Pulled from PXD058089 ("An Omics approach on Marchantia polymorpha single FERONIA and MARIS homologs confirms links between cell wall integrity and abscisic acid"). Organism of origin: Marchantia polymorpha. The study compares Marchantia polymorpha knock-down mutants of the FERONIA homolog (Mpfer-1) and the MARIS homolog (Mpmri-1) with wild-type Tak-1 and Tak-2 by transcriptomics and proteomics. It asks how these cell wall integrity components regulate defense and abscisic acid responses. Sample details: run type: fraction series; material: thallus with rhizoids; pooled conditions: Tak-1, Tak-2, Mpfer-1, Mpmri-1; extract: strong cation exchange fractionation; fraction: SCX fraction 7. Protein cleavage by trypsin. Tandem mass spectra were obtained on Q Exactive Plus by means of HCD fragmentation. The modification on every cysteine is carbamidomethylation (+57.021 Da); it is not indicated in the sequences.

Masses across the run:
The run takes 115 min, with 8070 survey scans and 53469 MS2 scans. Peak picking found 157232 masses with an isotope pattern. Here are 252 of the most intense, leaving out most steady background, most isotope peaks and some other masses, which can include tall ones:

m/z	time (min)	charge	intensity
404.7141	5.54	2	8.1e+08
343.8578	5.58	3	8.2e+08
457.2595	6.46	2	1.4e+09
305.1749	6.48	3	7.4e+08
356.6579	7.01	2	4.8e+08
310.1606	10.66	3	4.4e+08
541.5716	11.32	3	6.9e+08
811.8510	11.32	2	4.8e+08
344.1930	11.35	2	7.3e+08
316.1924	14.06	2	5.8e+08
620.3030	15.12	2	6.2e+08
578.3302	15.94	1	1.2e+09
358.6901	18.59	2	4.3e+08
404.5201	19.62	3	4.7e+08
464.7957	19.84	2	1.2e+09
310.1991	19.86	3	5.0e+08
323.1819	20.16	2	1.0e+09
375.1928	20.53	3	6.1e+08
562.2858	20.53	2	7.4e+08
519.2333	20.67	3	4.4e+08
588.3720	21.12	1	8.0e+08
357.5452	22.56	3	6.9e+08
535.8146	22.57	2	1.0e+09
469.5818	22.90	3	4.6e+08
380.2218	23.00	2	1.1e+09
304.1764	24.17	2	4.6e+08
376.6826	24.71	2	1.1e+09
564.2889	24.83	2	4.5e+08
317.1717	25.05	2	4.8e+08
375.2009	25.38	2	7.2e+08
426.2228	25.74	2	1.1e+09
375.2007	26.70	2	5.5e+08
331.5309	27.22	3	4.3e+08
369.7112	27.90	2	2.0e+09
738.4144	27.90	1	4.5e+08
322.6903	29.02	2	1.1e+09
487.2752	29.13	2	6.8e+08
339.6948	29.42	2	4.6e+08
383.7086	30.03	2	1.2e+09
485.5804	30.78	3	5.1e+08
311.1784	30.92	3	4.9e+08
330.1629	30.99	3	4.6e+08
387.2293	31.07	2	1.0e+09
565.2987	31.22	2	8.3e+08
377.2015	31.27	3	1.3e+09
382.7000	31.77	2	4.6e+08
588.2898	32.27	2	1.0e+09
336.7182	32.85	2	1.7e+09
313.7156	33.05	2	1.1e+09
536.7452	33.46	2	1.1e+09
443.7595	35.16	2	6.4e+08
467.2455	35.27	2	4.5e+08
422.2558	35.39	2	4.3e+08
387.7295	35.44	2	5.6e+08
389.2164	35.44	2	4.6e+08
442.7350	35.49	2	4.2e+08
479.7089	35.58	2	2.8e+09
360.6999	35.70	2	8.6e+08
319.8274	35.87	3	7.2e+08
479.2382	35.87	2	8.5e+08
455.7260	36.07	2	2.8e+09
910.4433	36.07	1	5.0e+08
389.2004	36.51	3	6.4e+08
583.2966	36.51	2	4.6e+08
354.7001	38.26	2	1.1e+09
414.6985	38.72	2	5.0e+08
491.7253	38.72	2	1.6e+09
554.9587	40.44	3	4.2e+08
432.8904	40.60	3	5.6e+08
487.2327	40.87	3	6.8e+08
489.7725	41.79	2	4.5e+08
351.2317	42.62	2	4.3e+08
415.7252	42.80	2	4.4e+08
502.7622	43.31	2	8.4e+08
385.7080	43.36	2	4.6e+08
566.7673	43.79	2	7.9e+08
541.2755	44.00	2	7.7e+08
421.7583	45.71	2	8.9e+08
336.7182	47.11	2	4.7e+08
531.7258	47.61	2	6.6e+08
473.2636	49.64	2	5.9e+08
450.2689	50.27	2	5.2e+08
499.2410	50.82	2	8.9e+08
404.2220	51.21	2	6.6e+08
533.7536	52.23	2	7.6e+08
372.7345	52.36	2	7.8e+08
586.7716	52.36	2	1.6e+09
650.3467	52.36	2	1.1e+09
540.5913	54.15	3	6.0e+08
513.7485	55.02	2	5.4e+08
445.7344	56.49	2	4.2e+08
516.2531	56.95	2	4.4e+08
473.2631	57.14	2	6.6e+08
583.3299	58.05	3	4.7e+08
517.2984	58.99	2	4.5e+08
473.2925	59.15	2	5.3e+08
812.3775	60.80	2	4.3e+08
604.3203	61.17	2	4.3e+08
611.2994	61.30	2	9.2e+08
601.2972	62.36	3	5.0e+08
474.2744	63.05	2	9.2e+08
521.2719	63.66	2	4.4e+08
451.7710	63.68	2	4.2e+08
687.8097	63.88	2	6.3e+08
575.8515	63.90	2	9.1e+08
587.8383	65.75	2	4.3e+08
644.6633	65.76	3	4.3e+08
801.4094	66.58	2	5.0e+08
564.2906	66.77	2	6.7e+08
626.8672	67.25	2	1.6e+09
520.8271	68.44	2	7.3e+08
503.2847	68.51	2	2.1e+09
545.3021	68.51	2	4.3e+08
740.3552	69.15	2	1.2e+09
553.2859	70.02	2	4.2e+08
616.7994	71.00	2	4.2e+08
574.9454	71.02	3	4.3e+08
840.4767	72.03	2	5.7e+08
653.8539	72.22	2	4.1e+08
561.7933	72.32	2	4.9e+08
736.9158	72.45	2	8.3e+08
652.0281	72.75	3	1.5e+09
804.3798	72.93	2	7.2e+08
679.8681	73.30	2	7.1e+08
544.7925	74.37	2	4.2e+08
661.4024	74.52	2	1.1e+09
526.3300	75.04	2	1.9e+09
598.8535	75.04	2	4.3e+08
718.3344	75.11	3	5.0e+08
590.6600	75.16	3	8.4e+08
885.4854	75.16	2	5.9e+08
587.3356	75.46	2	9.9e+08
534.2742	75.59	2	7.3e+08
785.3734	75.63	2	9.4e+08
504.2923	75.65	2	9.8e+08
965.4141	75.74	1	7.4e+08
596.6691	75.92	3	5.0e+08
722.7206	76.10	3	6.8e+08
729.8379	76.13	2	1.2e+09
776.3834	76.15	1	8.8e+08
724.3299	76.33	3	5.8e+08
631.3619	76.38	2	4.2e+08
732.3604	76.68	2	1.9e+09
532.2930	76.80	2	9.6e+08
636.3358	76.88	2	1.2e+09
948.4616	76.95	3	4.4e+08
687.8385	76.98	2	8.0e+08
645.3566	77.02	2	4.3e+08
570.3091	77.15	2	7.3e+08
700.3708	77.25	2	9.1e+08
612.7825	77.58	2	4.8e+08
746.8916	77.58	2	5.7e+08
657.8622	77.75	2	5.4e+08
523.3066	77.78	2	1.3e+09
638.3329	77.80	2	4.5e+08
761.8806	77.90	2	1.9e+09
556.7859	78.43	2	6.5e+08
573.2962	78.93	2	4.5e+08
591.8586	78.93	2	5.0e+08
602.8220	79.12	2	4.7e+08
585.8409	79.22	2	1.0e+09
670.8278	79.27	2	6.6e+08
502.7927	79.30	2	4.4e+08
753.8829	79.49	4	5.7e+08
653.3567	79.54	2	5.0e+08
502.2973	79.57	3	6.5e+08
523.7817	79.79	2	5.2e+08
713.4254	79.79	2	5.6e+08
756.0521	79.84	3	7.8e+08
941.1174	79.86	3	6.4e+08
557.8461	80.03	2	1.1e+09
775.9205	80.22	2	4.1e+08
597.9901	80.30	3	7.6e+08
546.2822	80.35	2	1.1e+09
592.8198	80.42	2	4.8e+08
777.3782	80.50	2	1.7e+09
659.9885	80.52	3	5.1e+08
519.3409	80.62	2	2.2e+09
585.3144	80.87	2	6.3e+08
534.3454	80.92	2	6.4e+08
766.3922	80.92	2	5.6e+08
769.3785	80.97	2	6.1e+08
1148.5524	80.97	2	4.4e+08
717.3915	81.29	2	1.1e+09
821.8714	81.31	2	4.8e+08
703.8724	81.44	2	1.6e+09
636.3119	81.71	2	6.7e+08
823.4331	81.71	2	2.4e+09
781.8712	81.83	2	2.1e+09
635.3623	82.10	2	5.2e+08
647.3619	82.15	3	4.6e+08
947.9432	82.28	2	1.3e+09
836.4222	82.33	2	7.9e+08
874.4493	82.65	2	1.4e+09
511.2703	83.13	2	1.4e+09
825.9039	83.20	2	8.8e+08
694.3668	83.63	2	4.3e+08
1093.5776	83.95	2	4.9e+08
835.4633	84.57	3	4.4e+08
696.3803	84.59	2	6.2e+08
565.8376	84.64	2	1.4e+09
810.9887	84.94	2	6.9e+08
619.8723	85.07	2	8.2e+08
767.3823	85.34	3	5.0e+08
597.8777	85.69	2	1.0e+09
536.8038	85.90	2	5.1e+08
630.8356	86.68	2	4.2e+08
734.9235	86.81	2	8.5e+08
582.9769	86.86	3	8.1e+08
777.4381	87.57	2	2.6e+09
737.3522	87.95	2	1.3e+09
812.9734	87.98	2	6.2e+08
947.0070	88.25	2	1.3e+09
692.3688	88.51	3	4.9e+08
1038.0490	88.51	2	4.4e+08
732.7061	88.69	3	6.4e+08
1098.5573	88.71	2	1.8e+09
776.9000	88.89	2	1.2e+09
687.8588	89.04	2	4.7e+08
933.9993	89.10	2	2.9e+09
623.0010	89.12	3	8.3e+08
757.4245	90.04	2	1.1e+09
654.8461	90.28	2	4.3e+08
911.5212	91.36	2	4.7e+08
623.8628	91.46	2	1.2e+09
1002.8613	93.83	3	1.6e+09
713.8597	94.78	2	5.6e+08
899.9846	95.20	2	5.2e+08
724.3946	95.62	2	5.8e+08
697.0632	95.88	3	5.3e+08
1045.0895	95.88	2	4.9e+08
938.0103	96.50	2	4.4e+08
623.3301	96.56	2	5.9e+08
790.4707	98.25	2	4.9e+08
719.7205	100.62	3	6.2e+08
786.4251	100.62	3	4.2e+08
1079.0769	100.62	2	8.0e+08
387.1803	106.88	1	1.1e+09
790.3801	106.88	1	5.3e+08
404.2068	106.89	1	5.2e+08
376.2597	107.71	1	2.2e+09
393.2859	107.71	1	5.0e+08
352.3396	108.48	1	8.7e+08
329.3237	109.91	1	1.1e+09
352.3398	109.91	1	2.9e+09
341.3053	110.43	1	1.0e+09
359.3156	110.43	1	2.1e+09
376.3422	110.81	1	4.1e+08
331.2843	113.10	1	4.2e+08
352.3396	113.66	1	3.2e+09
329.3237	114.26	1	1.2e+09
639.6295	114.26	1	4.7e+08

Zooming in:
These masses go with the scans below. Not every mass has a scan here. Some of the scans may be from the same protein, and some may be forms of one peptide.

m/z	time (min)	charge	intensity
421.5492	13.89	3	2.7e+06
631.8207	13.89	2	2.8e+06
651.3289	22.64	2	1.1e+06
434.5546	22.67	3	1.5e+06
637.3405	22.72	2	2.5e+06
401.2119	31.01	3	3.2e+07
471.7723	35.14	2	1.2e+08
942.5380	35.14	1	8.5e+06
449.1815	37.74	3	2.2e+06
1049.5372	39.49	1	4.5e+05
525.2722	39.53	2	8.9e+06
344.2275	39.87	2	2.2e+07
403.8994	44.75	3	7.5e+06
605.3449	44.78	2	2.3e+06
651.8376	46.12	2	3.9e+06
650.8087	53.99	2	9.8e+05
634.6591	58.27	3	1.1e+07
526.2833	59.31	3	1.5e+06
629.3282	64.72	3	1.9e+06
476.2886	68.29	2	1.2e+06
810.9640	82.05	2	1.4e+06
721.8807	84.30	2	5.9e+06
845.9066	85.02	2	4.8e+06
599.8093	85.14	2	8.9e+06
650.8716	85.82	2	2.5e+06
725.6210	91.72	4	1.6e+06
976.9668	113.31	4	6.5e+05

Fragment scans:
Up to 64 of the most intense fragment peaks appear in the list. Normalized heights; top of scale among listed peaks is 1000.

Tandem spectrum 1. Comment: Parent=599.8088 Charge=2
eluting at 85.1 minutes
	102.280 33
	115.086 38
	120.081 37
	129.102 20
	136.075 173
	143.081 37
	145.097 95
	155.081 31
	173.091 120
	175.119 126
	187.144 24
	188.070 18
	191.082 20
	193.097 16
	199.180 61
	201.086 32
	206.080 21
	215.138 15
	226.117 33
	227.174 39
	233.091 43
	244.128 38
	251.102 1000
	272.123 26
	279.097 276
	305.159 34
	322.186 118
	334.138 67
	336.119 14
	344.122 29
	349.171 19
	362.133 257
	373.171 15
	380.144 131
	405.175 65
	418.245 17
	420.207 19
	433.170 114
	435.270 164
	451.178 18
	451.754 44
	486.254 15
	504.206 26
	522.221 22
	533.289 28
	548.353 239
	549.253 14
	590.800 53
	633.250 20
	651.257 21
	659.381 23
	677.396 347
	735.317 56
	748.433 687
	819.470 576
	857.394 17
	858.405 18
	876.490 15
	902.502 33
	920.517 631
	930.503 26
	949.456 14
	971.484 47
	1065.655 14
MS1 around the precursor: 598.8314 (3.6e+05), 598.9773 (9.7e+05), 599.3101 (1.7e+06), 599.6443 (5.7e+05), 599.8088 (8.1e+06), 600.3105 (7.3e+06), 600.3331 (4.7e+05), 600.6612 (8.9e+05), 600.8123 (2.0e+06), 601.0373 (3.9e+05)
What each peak is: 251.102 a2+, 748.433 y6+, 920.517 y8+, 819.470 y7+, 677.396 y5+, 279.097 b2+, 362.133 b3-H2O+, 548.353 y4+, 136.075 imm Y, 435.270 y3+, 380.144 b3+, 175.119 y1+, 173.091 int. TA, 322.186 y2+, 433.170 b4-H2O+, 145.097 int. TA-CO, 199.180 int. IL-CO, 590.800 p-H2O++, 451.754 y8-H2O++, 227.174 int. IL, 244.128 int. TAA, 120.081 imm F, 305.159 y2-NH3+, 226.117 int. TAA-H2O, 902.502 y8-H2O+, 201.086 int. AE, 155.081 int. TA-H2O, 533.289 y9-H2O++, 272.123 int. AAE, 504.206 b5-H2O+, 659.381 y5-H2O+, 522.221 b5+, 651.257 b6+, 633.250 b6-H2O+, 451.178 b4+, 418.245 y3-NH3+, 373.171 int. TAAE
Peptide: DYTAAEILFR
Confidence: confident, 99%
Further peaks fit a co-eluting peptide: AAGYGVTILTLGEEASDK (3+, m/z 598.98): 143.081 b2+, 349.171 y3+, 420.207 y4+, 549.253 y5+, 735.317 y7+

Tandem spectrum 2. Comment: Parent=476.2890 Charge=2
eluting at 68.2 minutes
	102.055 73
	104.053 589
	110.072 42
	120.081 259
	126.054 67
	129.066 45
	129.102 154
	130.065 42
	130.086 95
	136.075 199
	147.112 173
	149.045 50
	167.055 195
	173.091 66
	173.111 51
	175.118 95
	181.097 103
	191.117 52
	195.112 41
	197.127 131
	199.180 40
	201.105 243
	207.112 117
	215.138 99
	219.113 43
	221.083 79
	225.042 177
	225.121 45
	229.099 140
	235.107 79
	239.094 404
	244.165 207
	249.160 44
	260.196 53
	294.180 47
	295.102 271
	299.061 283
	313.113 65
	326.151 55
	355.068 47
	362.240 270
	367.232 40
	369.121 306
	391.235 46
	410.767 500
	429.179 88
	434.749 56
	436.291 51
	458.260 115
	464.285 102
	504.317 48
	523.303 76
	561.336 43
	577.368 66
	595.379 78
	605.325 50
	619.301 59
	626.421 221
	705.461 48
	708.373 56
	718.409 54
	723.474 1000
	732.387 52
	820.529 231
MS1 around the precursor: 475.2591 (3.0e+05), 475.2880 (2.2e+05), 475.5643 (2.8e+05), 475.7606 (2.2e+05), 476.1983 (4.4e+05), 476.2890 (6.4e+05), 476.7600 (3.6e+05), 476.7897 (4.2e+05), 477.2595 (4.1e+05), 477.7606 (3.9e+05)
What each peak is: 723.474 y7+, 104.053 imm M, 410.767 y8++, 362.240 y7++, 201.105 a2+, 820.529 y8+, 626.421 y6+, 147.112 y1+, 129.102 y1-H2O+, 229.099 b2+, 197.127 int. PV, 464.285 int. PPVGI, 130.086 y1-NH3+, 577.368 int. PPVGIL, 326.151 b3+, 260.196 y2+, 294.180 int. PPV, 391.235 int. PPPV, 561.336 int. PPPVGI, 195.112 int. PP, 367.232 int. PVGI
Peptide: MPPPVGILK
Confidence: leaning, 75%

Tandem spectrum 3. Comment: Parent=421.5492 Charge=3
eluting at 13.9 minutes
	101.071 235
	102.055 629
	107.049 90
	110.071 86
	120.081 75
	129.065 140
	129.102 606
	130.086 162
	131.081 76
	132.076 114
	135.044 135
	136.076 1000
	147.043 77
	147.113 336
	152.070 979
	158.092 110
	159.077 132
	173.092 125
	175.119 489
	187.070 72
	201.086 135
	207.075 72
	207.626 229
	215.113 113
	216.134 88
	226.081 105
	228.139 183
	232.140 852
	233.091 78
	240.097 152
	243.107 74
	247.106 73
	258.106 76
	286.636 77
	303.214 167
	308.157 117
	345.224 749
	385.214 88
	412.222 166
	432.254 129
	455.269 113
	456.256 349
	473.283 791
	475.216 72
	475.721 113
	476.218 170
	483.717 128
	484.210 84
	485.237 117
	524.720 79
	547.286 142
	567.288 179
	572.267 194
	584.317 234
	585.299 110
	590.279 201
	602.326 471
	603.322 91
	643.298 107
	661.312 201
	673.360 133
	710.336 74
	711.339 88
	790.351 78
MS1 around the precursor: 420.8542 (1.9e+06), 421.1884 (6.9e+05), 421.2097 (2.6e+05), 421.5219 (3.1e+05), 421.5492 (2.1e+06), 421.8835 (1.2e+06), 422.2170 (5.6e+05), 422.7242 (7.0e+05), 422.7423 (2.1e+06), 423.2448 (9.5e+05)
What each peak is: 232.140 y2+, 473.283 y4+, 345.224 y3+, 102.055 imm E, 175.119 y1+, 602.326 y5+, 456.256 y4-NH3+, 101.071 imm Q, 584.317 y5-H2O+, 661.312 b7+, 590.279 b6+, 572.267 b6-H2O+, 673.360 y6+, 485.237 b5-H2O+, 215.113 y2-NH3+, 455.269 y4-H2O+, 158.092 y1-NH3+, 585.299 y5-NH3+, 643.298 b7-H2O+, 216.134 b2+, 790.351 b8+, 286.636 b6-H2O++
Peptide: SKGETSAEQIGR
Confidence: confident, 98%

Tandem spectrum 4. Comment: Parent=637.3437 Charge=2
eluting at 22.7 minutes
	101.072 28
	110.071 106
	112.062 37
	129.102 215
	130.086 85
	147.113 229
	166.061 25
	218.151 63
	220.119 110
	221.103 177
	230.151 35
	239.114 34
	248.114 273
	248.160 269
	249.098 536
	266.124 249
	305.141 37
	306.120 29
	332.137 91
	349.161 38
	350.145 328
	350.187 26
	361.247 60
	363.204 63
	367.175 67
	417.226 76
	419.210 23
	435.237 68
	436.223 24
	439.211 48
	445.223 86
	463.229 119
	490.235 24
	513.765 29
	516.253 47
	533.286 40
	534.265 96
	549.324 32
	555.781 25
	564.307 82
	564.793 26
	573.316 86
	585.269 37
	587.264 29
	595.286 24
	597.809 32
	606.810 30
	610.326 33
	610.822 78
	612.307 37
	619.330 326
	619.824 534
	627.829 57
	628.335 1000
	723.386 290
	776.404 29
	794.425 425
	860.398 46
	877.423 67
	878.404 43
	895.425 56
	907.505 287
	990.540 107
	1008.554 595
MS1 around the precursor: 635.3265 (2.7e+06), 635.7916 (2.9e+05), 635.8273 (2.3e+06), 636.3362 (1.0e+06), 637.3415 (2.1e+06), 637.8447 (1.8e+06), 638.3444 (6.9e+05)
What each peak is: 628.335 p-H2O++, 1008.554 y10+, 249.098 b2-NH3+, 794.425 y8+, 350.145 b3-NH3+, 619.330 y6-NH3+, 723.386 y7+, 907.505 y9+, 248.114 b2-H2O+, 248.160 y2+, 266.124 b2+, 147.113 y1+, 129.102 y1-H2O+, 221.103 int. HT-H2O, 463.229 b4-NH3+, 990.540 y10-H2O+, 110.071 imm H, 534.265 b5-NH3+, 573.316 y11++, 130.086 y1-NH3+, 564.307 y11-H2O++, 367.175 b3+, 361.247 y3+, 895.425 b9-H2O+, 533.286 b5-H2O+, 349.161 b3-H2O+, 230.151 y2-H2O+, 239.114 int. HT, 549.324 y5+, 776.404 y8-H2O+, 513.765 b10++, 101.072 a1+, 564.793 y11-NH3++, 555.781 b11-NH3++
Peptide: QHTLASSSTLTK
Confidence: confident, 99%

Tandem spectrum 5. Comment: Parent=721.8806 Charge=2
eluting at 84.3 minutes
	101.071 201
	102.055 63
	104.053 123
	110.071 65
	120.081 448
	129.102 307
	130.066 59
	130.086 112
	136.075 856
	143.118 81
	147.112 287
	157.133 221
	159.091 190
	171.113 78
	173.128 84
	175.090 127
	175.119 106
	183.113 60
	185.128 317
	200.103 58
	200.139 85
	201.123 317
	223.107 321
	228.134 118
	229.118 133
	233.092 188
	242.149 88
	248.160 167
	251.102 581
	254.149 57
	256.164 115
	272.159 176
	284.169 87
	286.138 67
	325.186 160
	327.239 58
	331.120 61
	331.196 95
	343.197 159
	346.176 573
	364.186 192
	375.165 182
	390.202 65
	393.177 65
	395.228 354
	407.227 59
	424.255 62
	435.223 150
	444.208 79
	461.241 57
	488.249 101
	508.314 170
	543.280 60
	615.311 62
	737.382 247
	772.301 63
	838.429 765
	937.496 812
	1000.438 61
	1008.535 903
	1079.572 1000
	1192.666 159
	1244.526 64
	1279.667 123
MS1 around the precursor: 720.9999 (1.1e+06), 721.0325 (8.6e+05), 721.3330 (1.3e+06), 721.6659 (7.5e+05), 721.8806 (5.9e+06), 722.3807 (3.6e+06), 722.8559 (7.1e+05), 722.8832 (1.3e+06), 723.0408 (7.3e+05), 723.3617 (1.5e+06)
What each peak is: 1079.572 y10+, 1008.535 y9+, 136.075 imm Y, 937.496 y8+, 838.429 y7+, 251.102 b2+, 346.176 b3-H2O+, 120.081 imm F, 395.228 y3+, 223.107 a2+, 185.128 int. IA, 201.123 int. SI, 129.102 y1-H2O+, 147.112 y1+, 737.382 y6+, 157.133 int. IA-CO, 364.186 b3+, 233.092 b2-H2O+, 272.159 int. SIA, 508.314 y4+, 248.160 y2+, 343.197 int. SIAA, 435.223 b4+, 229.118 int. DI, 256.164 int. IAA, 130.086 y1-NH3+, 488.249 b5-H2O+, 242.149 int. AAV, 173.128 int. SI-CO, 143.118 int. AV-CO, 444.208 int. TNDI, 171.113 int. AV, 183.113 int. SI-H2O, 407.227 a4+, 254.149 int. SIA-H2O
Peptide: YSIAAVTNDIFTK
Confidence: confident, 99%

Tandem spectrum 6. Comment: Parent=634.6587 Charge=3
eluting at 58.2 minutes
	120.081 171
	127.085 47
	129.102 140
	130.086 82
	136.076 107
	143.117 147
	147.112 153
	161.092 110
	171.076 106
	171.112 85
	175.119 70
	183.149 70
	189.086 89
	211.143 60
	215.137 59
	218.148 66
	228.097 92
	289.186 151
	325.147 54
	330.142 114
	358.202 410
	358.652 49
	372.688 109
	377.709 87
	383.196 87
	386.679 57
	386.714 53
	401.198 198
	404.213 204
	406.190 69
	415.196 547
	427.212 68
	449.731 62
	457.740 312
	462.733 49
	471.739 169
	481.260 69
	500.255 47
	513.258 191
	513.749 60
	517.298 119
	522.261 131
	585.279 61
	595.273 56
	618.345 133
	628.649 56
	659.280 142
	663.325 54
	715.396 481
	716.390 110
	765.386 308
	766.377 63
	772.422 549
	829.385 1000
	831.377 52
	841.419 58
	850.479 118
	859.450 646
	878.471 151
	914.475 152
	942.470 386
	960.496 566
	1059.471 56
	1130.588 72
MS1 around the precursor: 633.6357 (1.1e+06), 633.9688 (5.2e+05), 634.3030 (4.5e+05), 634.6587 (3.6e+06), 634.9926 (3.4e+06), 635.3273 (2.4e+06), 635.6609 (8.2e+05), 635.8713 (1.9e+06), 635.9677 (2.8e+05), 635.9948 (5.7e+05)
What each peak is: 829.385 b7+, 859.450 y9+, 960.496 y10+, 772.422 y8+, 415.196 b7++, 715.396 y7+, 358.202 y7++, 942.470 b8+, 765.386 b7-CH4SO+, 404.213 y4+, 401.198 b3+, 513.258 b9-H2O++, 471.739 b8++, 147.112 y1+, 914.475 a8+, 878.471 b8-CH4SO+, 289.186 y3+, 143.117 int. LG-CO, 659.280 b5+, 129.102 y1-H2O+, 618.345 y6+, 522.261 b9++, 517.298 y5+, 330.142 b5++, 161.092 int. TS-CO, 171.076 int. TS-H2O, 189.086 int. TS, 377.709 y8-H2O++, 171.112 int. LG, 130.086 y1-NH3+, 406.190 b7-H2O++, 218.148 y2+, 585.279 b11-H2O++, 513.749 b9-NH3++, 215.137 int. IT, 628.649 p-H2O+++, 386.714 y8++, 462.733 b8-H2O++
Peptide: PM(+15.99)REELGITSGPTIDAAK
Confidence: fairly confident, 95%

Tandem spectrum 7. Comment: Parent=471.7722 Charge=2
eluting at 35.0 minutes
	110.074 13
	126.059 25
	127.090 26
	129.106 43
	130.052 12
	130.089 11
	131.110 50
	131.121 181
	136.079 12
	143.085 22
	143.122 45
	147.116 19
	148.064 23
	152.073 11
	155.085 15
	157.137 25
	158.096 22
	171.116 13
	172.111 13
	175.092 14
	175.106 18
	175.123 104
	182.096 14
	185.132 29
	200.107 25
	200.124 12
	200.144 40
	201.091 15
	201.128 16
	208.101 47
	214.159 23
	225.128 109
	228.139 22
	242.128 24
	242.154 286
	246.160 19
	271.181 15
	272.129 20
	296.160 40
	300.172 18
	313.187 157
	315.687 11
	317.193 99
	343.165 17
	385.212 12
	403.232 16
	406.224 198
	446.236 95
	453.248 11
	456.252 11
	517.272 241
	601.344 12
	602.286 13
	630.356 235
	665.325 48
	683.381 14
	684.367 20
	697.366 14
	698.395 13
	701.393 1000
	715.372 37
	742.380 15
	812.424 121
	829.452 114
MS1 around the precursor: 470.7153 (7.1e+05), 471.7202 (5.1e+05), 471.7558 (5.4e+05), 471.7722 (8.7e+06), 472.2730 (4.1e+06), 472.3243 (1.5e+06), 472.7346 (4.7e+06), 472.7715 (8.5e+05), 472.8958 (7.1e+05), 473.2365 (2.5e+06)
What each peak is: 701.393 y7+, 517.272 y5+, 630.356 y6+, 406.224 y8-H2O++, 313.187 b3+, 812.424 y8-NH3+, 829.452 y8+, 317.193 y3+, 446.236 y4+, 296.160 b3-NH3+, 684.367 y7-NH3+, 683.381 y7-H2O+
Peptide: IQALAEAAR
Confidence: confident, 99%

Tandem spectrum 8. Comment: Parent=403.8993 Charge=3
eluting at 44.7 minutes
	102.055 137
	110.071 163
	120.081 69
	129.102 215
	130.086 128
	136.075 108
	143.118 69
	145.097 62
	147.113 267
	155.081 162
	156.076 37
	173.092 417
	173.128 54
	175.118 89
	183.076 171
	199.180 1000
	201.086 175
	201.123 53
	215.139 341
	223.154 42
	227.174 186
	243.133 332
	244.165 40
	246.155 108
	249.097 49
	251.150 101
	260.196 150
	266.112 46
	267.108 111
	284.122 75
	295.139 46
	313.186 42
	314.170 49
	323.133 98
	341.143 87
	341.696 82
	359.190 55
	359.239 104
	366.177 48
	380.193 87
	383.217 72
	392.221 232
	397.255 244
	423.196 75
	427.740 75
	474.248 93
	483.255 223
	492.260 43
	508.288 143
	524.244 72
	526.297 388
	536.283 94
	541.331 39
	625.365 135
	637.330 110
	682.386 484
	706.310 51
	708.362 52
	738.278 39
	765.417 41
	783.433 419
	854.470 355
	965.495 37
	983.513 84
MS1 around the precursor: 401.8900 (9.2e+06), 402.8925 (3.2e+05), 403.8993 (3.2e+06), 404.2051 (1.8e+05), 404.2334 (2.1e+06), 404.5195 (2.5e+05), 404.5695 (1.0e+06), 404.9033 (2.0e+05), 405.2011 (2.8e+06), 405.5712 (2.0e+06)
What each peak is: 199.180 a2+, 682.386 y6+, 783.433 y7+, 173.092 int. AT, 526.297 y4+, 854.470 y8+, 215.139 int. IE-CO, 243.133 int. IE, 147.113 y1+, 397.255 y3+, 392.221 y7++, 483.255 y9-H2O++, 129.102 y1-H2O+, 227.174 b2+, 201.086 int. EA, 183.076 int. EA-H2O, 110.071 imm H, 155.081 int. AT-H2O, 260.196 y2+, 508.288 y4-H2O+, 102.055 imm E, 625.365 y5+, 130.086 y1-NH3+, 267.108 int. EH, 251.150 int. HL, 380.193 int. EHL, 983.513 y9+, 341.696 y6++, 423.196 int. GVEH, 427.740 y8++, 383.217 y7-H2O++, 145.097 int. AT-CO, 314.170 int. IEA, 249.097 int. EH-H2O, 366.177 int. VEH, 492.260 y9++, 313.186 y5++, 223.154 int. HL-CO, 765.417 y7-H2O+, 965.495 y9-H2O+
Peptide: IIEATGVEHLK
Confidence: confident, 99%

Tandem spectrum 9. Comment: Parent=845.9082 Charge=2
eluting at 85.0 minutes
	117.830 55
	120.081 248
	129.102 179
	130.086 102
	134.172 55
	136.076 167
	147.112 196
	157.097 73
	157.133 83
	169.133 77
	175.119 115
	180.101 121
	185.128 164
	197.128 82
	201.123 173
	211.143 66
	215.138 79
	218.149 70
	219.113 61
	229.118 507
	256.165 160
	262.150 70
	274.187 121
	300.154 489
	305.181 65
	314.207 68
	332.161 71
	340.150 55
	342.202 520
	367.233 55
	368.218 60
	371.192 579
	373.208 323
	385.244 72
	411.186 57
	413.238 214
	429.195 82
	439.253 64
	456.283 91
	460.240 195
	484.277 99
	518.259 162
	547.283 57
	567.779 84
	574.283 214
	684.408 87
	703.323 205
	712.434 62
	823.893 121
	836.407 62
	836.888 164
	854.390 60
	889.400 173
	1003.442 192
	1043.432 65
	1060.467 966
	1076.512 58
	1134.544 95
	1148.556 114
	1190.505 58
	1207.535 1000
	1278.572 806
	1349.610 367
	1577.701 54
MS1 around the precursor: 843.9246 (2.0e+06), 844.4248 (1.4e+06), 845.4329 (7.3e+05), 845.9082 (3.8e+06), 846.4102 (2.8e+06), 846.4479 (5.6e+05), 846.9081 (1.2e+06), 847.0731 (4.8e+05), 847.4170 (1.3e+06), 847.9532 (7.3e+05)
What each peak is: 1207.535 y10+, 1060.467 y9+, 1278.572 y11+, 371.192 int. DLAA, 342.202 b3+, 229.118 b2+, 300.154 int. DLA, 1349.610 y12+, 373.208 y3+, 120.081 imm F, 413.238 b4+, 574.283 y5+, 703.323 y6+, 147.112 y1+, 460.240 y4+, 1003.442 y8+, 129.102 y1-H2O+, 201.123 a2+, 889.400 y7+, 185.128 int. LA, 256.165 int. LAA, 130.086 y1-NH3+, 484.277 b5+, 456.283 a5+, 157.133 int. LA-CO, 385.244 a4+, 314.207 a3+, 1043.432 y9-NH3+, 219.113 int. AF, 1190.505 y10-NH3+
Peptide: IDLAAFGNWENSPEK
Confidence: confident, 99%

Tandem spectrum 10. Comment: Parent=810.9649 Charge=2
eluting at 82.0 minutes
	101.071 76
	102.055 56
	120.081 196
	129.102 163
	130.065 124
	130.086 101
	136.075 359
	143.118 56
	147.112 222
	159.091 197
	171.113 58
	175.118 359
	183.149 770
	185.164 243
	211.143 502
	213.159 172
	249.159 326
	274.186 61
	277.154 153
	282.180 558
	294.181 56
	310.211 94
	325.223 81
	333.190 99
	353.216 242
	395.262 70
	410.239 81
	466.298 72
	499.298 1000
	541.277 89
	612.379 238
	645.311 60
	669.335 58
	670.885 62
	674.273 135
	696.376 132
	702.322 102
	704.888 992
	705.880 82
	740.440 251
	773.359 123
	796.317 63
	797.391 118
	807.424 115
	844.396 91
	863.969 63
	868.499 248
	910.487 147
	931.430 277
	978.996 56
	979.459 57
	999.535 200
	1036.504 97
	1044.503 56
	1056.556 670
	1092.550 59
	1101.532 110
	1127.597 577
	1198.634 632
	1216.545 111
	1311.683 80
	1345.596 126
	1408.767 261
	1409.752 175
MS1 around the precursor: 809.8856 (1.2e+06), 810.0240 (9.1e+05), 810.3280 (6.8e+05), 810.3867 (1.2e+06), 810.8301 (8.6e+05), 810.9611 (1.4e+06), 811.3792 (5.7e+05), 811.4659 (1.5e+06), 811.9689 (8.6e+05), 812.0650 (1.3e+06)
What each peak is: 499.298 y4+, 704.888 y13++, 183.149 int. PI-CO, 1056.556 y9+, 1198.634 y11+, 1127.597 y10+, 282.180 int. PIA, 211.143 int. PI, 175.118 y1+, 1408.767 y13+, 740.440 y6+, 868.499 y7+, 185.164 a2+, 353.216 int. PIAA, 612.379 y5+, 999.535 y8+, 213.159 b2+, 696.376 y13-NH3++, 310.211 b3+, 541.277 int. PIAAGM, 410.239 int. PIAAG, 101.071 imm Q, 274.186 y2+
Peptide: LVPIAAGMQQLPQVR
Confidence: confident, 99%

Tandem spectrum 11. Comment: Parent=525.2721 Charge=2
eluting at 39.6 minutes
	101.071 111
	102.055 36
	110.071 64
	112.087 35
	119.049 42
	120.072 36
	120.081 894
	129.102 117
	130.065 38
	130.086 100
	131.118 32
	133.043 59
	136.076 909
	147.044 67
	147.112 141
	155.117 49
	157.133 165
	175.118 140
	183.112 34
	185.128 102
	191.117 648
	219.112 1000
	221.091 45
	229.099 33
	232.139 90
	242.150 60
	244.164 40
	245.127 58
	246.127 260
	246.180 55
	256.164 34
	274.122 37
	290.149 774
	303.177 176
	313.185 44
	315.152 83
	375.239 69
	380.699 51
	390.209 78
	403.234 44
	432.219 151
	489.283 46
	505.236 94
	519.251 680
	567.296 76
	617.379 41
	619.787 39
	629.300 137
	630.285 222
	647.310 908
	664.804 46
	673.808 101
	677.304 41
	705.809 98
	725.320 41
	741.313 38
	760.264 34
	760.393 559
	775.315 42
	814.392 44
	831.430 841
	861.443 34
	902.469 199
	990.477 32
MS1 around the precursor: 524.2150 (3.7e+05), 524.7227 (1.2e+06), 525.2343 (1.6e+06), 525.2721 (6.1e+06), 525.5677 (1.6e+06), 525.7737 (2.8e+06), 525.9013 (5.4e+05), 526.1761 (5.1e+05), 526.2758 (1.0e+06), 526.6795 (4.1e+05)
What each peak is: 219.112 b2+, 647.310 y6+, 120.081 imm F, 831.430 y8+, 290.149 b3+, 519.251 y5+, 191.117 a2+, 760.393 y7+, 630.285 y6-NH3+, 902.469 y9+, 303.177 y3+, 157.133 int. AL-CO, 432.219 y4+, 175.118 y1+, 629.300 y6-H2O+, 101.071 imm Q, 185.128 int. AL, 232.139 y2+, 315.152 y6-H2O++, 375.239 a4+, 242.150 int. LQ, 380.699 y7++, 313.185 int. ALQ, 403.234 b4+, 102.055 imm E, 112.087 imm R-NH3, 256.164 int. AAL
Peptide: FAALQSEAGR
Confidence: confident, 99%

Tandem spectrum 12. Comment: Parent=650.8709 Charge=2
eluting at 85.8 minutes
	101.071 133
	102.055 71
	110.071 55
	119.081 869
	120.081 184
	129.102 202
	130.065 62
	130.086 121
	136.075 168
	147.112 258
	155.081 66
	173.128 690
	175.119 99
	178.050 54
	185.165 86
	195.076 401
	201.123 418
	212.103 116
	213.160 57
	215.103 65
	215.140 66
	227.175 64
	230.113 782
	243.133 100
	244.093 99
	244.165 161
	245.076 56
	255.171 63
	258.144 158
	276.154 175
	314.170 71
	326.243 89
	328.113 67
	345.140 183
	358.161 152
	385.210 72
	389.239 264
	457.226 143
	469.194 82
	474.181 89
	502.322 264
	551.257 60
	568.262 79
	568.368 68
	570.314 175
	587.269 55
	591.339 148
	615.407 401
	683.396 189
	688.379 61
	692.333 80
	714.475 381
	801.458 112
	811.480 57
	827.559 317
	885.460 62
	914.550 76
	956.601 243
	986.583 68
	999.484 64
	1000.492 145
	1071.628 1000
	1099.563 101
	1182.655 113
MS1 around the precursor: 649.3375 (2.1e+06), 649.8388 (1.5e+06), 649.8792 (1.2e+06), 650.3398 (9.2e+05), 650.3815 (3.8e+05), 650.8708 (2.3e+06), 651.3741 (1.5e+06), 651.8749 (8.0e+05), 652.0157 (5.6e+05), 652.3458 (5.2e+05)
What each peak is: 1071.628 y9+, 230.113 b2+, 615.407 y5+, 714.475 y6+, 827.559 y7+, 389.239 y3+, 502.322 y4+, 147.112 y1+, 956.601 y8+, 129.102 y1-H2O+, 345.140 b3+, 276.154 y2+, 258.144 y2-H2O+, 358.161 int. DEL, 591.339 y10-H2O++, 457.226 int. DELV, 101.071 imm Q, 130.086 y1-NH3+, 212.103 b2-H2O+, 1182.655 y10-NH3+, 243.133 int. EL, 244.093 int. QD, 474.181 b4+, 326.243 int. LVL, 185.165 int. LV-CO, 102.055 imm E, 328.113 b3-NH3+, 215.140 int. EL-CO, 227.175 int. LL, 213.160 int. LV, 245.076 int. DE, 587.269 b5+
Peptide: TQDELVLLLEK
Confidence: confident, 99%

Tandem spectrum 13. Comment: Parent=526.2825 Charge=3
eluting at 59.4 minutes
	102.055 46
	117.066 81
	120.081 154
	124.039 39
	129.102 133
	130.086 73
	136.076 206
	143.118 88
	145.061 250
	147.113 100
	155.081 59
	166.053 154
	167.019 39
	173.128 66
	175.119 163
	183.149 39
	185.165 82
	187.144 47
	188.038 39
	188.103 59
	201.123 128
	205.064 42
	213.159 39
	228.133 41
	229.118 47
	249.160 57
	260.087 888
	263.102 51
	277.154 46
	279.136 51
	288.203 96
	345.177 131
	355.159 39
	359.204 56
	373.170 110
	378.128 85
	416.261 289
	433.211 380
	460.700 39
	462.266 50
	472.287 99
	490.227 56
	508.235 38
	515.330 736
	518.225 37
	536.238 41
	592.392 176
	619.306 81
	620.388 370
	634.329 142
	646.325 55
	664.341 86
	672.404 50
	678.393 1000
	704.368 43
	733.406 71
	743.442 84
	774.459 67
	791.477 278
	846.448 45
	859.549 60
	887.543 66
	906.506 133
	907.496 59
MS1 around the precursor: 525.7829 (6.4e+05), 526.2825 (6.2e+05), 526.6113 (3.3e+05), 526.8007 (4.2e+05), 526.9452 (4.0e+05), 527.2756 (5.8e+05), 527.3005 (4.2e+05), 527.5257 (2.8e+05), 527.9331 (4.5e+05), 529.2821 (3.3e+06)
What each peak is: none made
Peptide: no reliable match

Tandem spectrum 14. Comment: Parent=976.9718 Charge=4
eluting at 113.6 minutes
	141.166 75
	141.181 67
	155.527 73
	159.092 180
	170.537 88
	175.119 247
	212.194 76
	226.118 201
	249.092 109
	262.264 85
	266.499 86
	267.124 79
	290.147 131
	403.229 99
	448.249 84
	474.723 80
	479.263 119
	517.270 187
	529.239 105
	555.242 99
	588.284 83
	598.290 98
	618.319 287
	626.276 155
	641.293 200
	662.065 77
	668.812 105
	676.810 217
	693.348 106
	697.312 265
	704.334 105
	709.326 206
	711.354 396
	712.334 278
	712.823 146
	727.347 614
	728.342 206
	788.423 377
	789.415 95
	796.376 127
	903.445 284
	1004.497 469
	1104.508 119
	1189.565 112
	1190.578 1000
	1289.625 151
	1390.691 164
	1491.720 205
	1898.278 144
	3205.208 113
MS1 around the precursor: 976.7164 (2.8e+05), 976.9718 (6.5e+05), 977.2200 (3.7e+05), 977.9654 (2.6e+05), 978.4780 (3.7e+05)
What each peak is: none made
Peptide: unknown

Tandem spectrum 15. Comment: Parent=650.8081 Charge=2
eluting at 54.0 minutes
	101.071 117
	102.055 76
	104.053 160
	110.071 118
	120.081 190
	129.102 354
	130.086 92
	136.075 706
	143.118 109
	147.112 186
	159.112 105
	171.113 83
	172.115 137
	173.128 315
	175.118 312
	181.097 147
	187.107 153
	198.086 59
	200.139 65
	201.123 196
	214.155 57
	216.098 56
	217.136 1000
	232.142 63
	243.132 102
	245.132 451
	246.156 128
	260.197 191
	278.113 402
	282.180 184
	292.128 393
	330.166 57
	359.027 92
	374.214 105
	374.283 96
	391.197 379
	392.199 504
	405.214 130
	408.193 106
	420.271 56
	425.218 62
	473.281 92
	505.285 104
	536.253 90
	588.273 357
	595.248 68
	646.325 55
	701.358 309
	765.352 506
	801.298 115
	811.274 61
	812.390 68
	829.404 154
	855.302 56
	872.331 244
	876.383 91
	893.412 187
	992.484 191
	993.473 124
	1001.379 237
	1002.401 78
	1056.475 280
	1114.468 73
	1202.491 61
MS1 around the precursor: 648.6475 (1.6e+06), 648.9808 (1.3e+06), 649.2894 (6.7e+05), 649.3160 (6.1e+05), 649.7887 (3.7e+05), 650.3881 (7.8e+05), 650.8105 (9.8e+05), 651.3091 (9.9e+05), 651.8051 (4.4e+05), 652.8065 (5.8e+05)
What each peak is: 217.136 a2+, 136.075 imm Y, 765.352 y7+, 245.132 b2+, 588.273 y6-CH4SO+, 175.118 y1+, 701.358 y7-CH4SO+, 1056.475 y9+, 893.412 y8+, 104.053 imm M, 405.214 int. IYQ, 101.071 imm Q, 408.193 b3+, 876.383 y8-NH3+, 536.253 b4+, 102.055 imm E, 595.248 y5+, 232.142 y2+
Peptide: MIYQLGSEM(+15.99)GR
Confidence: leaning, 70%

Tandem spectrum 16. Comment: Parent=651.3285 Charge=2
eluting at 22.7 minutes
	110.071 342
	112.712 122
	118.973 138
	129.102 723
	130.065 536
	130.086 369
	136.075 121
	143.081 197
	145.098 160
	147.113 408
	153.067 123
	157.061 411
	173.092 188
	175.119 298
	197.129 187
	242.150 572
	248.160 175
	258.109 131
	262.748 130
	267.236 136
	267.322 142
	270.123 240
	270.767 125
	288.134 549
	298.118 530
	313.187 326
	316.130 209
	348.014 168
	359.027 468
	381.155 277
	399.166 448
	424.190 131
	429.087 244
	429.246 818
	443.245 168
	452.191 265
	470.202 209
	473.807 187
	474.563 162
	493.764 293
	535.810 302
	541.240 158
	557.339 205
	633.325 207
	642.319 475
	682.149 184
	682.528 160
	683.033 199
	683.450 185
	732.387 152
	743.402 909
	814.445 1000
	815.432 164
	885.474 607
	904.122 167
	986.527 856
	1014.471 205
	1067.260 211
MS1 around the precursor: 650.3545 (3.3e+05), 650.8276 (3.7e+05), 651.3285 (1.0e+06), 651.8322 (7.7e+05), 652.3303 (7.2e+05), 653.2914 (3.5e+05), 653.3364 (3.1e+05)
What each peak is: 814.445 y8+, 743.402 y7+, 986.527 y10+, 429.246 y4+, 129.102 y1-H2O+, 885.474 y9+, 288.134 a2+, 298.118 b2-H2O+, 642.319 p-H2O++, 399.166 b3-H2O+, 147.113 y1+, 130.086 y1-NH3+, 493.764 y10++, 316.130 b2+, 470.202 b4-H2O+, 557.339 y5+, 143.081 int. AA, 173.092 int. TA, 443.245 y9++, 145.098 int. TA-CO, 541.240 b5-H2O+, 258.109 int. AGE
Peptide: EWTAAGEKPGQK
Confidence: confident, 99%

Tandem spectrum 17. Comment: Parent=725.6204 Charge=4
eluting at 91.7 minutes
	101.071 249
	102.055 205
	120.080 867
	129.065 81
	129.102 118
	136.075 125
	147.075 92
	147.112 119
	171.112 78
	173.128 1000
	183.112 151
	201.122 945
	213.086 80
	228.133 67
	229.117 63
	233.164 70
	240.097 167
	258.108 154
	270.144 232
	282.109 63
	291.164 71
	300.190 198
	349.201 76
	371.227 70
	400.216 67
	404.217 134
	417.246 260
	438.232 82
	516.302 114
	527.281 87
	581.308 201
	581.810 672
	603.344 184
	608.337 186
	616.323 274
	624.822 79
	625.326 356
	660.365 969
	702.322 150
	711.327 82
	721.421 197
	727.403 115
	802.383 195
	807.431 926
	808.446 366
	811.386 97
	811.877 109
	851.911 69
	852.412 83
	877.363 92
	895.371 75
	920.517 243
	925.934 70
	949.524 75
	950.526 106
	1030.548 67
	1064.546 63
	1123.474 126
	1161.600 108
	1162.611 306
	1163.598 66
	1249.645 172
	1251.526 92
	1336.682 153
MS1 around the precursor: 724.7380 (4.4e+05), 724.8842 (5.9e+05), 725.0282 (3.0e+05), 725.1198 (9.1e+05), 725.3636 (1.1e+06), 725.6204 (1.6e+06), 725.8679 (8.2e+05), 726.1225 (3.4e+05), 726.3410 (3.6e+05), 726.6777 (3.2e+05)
What each peak is: 173.128 a2+, 660.365 y7+, 201.122 b2+, 807.431 y8+, 120.080 imm F, 417.246 y4+, 101.071 imm Q, 920.517 y9+, 102.055 imm E, 300.190 b3+, 802.383 b15-H2O++, 603.344 y6+, 240.097 int. EQ-H2O, 258.108 int. EQ, 183.112 b2-H2O+, 404.217 y8++, 147.112 y1+, 129.102 y1-H2O+, 811.386 b15++, 852.412 b16-NH3++, 171.112 int. VA, 371.227 b4+, 851.911 b16-H2O++, 400.216 y4-NH3+, 228.133 int. NL, 229.117 int. VE
Peptide: TVVAENLPEDHSIESVEQLFGSVGNVK via the M+2 peak
Confidence: fairly confident, 90%

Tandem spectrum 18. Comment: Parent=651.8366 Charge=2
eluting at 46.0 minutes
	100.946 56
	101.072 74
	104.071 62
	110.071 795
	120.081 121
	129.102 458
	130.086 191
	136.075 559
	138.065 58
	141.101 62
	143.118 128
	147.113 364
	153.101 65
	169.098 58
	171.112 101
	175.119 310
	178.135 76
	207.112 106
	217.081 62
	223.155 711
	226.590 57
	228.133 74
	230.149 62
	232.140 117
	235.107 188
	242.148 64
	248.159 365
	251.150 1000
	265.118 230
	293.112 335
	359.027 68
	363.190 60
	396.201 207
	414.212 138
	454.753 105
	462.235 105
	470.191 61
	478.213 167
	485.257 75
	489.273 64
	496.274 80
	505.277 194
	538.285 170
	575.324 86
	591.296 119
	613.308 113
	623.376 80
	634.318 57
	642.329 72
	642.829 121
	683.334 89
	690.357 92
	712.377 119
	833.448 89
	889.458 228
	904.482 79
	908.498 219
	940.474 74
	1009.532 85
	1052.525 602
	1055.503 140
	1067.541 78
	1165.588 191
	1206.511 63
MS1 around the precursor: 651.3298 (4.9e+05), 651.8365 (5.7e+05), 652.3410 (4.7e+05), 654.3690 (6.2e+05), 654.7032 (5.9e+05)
What each peak is: 251.150 b2+, 110.071 imm H, 223.155 a2+, 1052.525 y9+, 136.075 imm Y, 129.102 y1-H2O+, 248.159 y2+, 147.113 y1+, 889.458 y8+, 396.201 b3-H2O+, 130.086 y1-NH3+, 235.107 int. YA, 478.213 y4+, 1055.503 b9+, 414.212 b3+, 642.829 p-H2O++, 591.296 y5+, 712.377 b6+, 613.308 b5+, 207.112 int. YA-CO, 462.235 b8-NH3++, 690.357 y6+, 485.257 b4+, 101.072 imm Q, 940.474 b8+, 228.133 int. QV, 217.081 int. DT, 230.149 y2-H2O+, 363.190 y3+
Peptide: HLYAQVIDDTK
Confidence: confident, 99%

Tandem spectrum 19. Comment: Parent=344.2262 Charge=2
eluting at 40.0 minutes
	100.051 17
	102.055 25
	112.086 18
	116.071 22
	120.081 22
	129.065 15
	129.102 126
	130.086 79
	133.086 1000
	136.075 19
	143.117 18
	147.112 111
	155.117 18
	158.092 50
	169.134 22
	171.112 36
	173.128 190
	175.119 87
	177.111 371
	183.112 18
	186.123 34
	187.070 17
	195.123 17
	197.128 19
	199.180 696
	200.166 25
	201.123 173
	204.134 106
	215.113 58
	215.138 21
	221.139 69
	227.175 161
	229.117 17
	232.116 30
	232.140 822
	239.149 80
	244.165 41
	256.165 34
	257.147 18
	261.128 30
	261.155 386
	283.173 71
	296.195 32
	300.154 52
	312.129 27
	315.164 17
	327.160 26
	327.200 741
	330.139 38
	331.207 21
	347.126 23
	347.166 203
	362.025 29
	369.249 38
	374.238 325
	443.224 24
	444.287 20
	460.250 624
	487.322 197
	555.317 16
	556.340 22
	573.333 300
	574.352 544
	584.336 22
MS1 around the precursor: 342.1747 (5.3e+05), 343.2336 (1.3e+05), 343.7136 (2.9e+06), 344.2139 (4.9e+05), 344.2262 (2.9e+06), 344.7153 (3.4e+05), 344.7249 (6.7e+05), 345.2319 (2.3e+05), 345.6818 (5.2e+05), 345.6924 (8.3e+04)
What each peak is: 574.352 y6+, 261.155 y3+, 374.238 y4+, 487.322 y5+, 173.128 a2+, 201.123 b2+, 129.102 y1-H2O+, 147.112 y1+, 204.134 y2+, 130.086 y1-NH3+, 244.165 y5++, 186.123 y2-H2O+, 296.195 b3-H2O+, 556.340 y6-H2O+, 183.112 b2-H2O+
Peptide: ISIIGGK
Confidence: fairly confident, 90%

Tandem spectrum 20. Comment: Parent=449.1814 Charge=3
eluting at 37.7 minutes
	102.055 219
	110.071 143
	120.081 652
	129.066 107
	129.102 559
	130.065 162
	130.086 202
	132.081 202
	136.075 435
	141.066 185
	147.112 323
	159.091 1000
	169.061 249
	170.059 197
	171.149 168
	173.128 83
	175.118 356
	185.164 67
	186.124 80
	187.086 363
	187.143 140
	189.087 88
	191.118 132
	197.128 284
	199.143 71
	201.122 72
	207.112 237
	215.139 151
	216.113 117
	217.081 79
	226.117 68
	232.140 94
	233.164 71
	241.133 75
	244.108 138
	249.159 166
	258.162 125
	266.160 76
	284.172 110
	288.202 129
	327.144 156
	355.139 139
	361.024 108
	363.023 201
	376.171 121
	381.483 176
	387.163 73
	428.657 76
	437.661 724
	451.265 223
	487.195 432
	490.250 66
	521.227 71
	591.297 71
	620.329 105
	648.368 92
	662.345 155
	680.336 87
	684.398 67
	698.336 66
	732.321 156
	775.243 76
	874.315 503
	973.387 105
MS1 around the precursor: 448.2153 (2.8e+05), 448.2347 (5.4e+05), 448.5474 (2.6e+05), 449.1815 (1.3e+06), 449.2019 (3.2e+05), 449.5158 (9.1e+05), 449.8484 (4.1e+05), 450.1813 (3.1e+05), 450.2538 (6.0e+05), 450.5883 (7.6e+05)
What each peak is: none made
Peptide: no reliable match

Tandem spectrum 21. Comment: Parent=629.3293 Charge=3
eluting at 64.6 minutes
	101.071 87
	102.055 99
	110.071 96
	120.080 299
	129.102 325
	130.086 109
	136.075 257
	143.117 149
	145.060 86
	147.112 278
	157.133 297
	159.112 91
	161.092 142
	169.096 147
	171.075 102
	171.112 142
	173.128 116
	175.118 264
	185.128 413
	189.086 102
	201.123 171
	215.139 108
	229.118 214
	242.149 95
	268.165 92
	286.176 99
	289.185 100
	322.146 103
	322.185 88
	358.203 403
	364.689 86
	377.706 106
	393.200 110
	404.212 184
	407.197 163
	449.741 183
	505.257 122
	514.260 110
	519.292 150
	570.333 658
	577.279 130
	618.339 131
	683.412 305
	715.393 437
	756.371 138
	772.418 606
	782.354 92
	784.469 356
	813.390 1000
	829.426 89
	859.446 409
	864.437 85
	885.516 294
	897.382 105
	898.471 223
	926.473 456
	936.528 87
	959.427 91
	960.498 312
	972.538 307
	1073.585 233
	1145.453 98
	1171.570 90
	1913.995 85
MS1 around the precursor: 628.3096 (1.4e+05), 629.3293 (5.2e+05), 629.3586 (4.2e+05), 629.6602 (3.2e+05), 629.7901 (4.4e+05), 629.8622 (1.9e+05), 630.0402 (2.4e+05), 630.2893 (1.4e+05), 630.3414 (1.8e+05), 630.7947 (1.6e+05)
Relative to scan 6, the neutral mass is about 15.99 Da lighter. The peaks in common include that scan's y3+, y4+, y6+, y7+, y7++, y8+, y9+ and y10+. Moved by the same mass, divided by the ion's charge: that scan's b5++ to 322.146, b7+ to 813.390, b7++ to 407.197, b8+ to 926.473, b9++ to 514.260.
What each peak is: 813.390 b7+, 772.418 y8+, 926.473 b8+, 715.393 y7+, 859.446 y9+, 358.203 y7++, 129.102 y1-H2O+, 960.498 y10+, 147.112 y1+, 1073.585 y11+, 229.118 int. ID, 404.212 y4+, 201.123 y2-NH3+, 407.197 b7++, 143.117 int. LG-CO, 171.112 int. LG, 161.092 int. TS-CO, 756.371 b6+, 618.339 y6+, 577.279 b11-H2O++, 505.257 b9-H2O++, 514.260 b9++, 130.086 y1-NH3+, 215.139 int. IT, 377.706 y8-H2O++, 322.146 b5++, 189.086 int. TS, 171.075 int. TS-H2O, 289.185 y3+, 102.055 imm E, 1171.570 b11+, 829.426 y16++, 145.060 int. SG
Peptide: PMREELGITSGPTIDAAK
Confidence: confident, 99%

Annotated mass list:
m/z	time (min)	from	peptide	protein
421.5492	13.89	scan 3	SKGETSAEQIGR	TLDc domain-containing protein (A0A176VIX8)
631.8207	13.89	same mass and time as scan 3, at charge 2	SKGETSAEQIGR	TLDc domain-containing protein (A0A176VIX8)
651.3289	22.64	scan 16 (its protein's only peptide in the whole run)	EWTAAGEKPGQK	Transglycosylase SLT domain-containing protein (A0A176W6D6) (rests on one peptide)
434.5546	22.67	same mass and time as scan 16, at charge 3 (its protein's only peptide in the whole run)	EWTAAGEKPGQK	Transglycosylase SLT domain-containing protein (A0A176W6D6) (rests on one peptide)
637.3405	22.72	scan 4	QHTLASSSTLTK	Large ribosomal subunit protein uL18c (A0AAF6BPX2)
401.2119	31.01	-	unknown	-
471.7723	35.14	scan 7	IQALAEAAR	Large ribosomal subunit protein uL18c (A0AAF6BPX2)
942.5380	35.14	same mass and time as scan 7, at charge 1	IQALAEAAR	Large ribosomal subunit protein uL18c (A0AAF6BPX2)
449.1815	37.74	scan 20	unknown	-
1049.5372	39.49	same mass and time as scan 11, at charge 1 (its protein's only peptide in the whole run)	FAALQSEAGR	Thiol-disulfide oxidoreductase DCC (A0A176VXX5) (rests on one peptide)
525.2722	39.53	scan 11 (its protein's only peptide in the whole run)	FAALQSEAGR	Thiol-disulfide oxidoreductase DCC (A0A176VXX5) (rests on one peptide)
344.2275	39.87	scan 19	ISIIGGK	Trafficking protein particle complex subunit 11 (A0A176VC64)
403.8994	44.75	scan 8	IIEATGVEHLK	TLDc domain-containing protein (A0A176VIX8)
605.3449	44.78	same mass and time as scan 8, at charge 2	IIEATGVEHLK	TLDc domain-containing protein (A0A176VIX8)
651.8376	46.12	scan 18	HLYAQVIDDTK	Large ribosomal subunit protein uL18c (A0AAF6BPX2)
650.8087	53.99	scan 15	MIYQLGSEM(+15.99)GR (uncertain)	Trafficking protein particle complex subunit 11 (A0A176VC64), if the peptide is right
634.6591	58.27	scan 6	PM(+15.99)REELGITSGPTIDAAK	Large ribosomal subunit protein uL18c (A0AAF6BPX2)
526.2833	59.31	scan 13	unknown	-
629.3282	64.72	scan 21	PMREELGITSGPTIDAAK	Large ribosomal subunit protein uL18c (A0AAF6BPX2)
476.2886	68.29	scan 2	MPPPVGILK (uncertain)	Trafficking protein particle complex subunit 11 (A0A176VC64), if the peptide is right
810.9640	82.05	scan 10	LVPIAAGMQQLPQVR	Trafficking protein particle complex subunit 11 (A0A176VC64)
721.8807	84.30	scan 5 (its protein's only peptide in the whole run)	YSIAAVTNDIFTK	Urease accessory protein G (A0A2R6W8L0) (rests on one peptide)
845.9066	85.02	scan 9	IDLAAFGNWENSPEK	TLDc domain-containing protein (A0A176VIX8)
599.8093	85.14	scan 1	DYTAAEILFR	TLDc domain-containing protein (A0A176VIX8)
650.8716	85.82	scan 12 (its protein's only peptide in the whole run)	TQDELVLLLEK	ferroxidase (A0A176VGH6) (rests on one peptide)
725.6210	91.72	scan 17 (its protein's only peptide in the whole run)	TVVAENLPEDHSIESVEQLFGSVGNVK via the M+2 peak	HTH La-type RNA-binding domain-containing protein (A0AAF6BCT5) (rests on one peptide)
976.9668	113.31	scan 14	unknown	-

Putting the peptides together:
- Scans 1, 3, 8 and 9: 4 peptides of TLDc domain-containing protein (AXG93_1130s1380, A0A176VIX8). These scans cover residues 109-119, 211-222, 317-326 and 542-556 of its 573 residues.
- Scans 4, 6, 7, 18 and 21: 4 peptides of Large ribosomal subunit protein uL18c (Mp_6g08500, A0AAF6BPX2). These scans cover residues 101-141 and 172-180 of its 186 residues.
- Scans 10 and 19: 2 peptides of Trafficking protein particle complex subunit 11 (AXG93_163s1320, A0A176VC64). These scans cover residues 50-56 and 1149-1163 of its 1207 residues. Scans 2 and 15 may belong here too.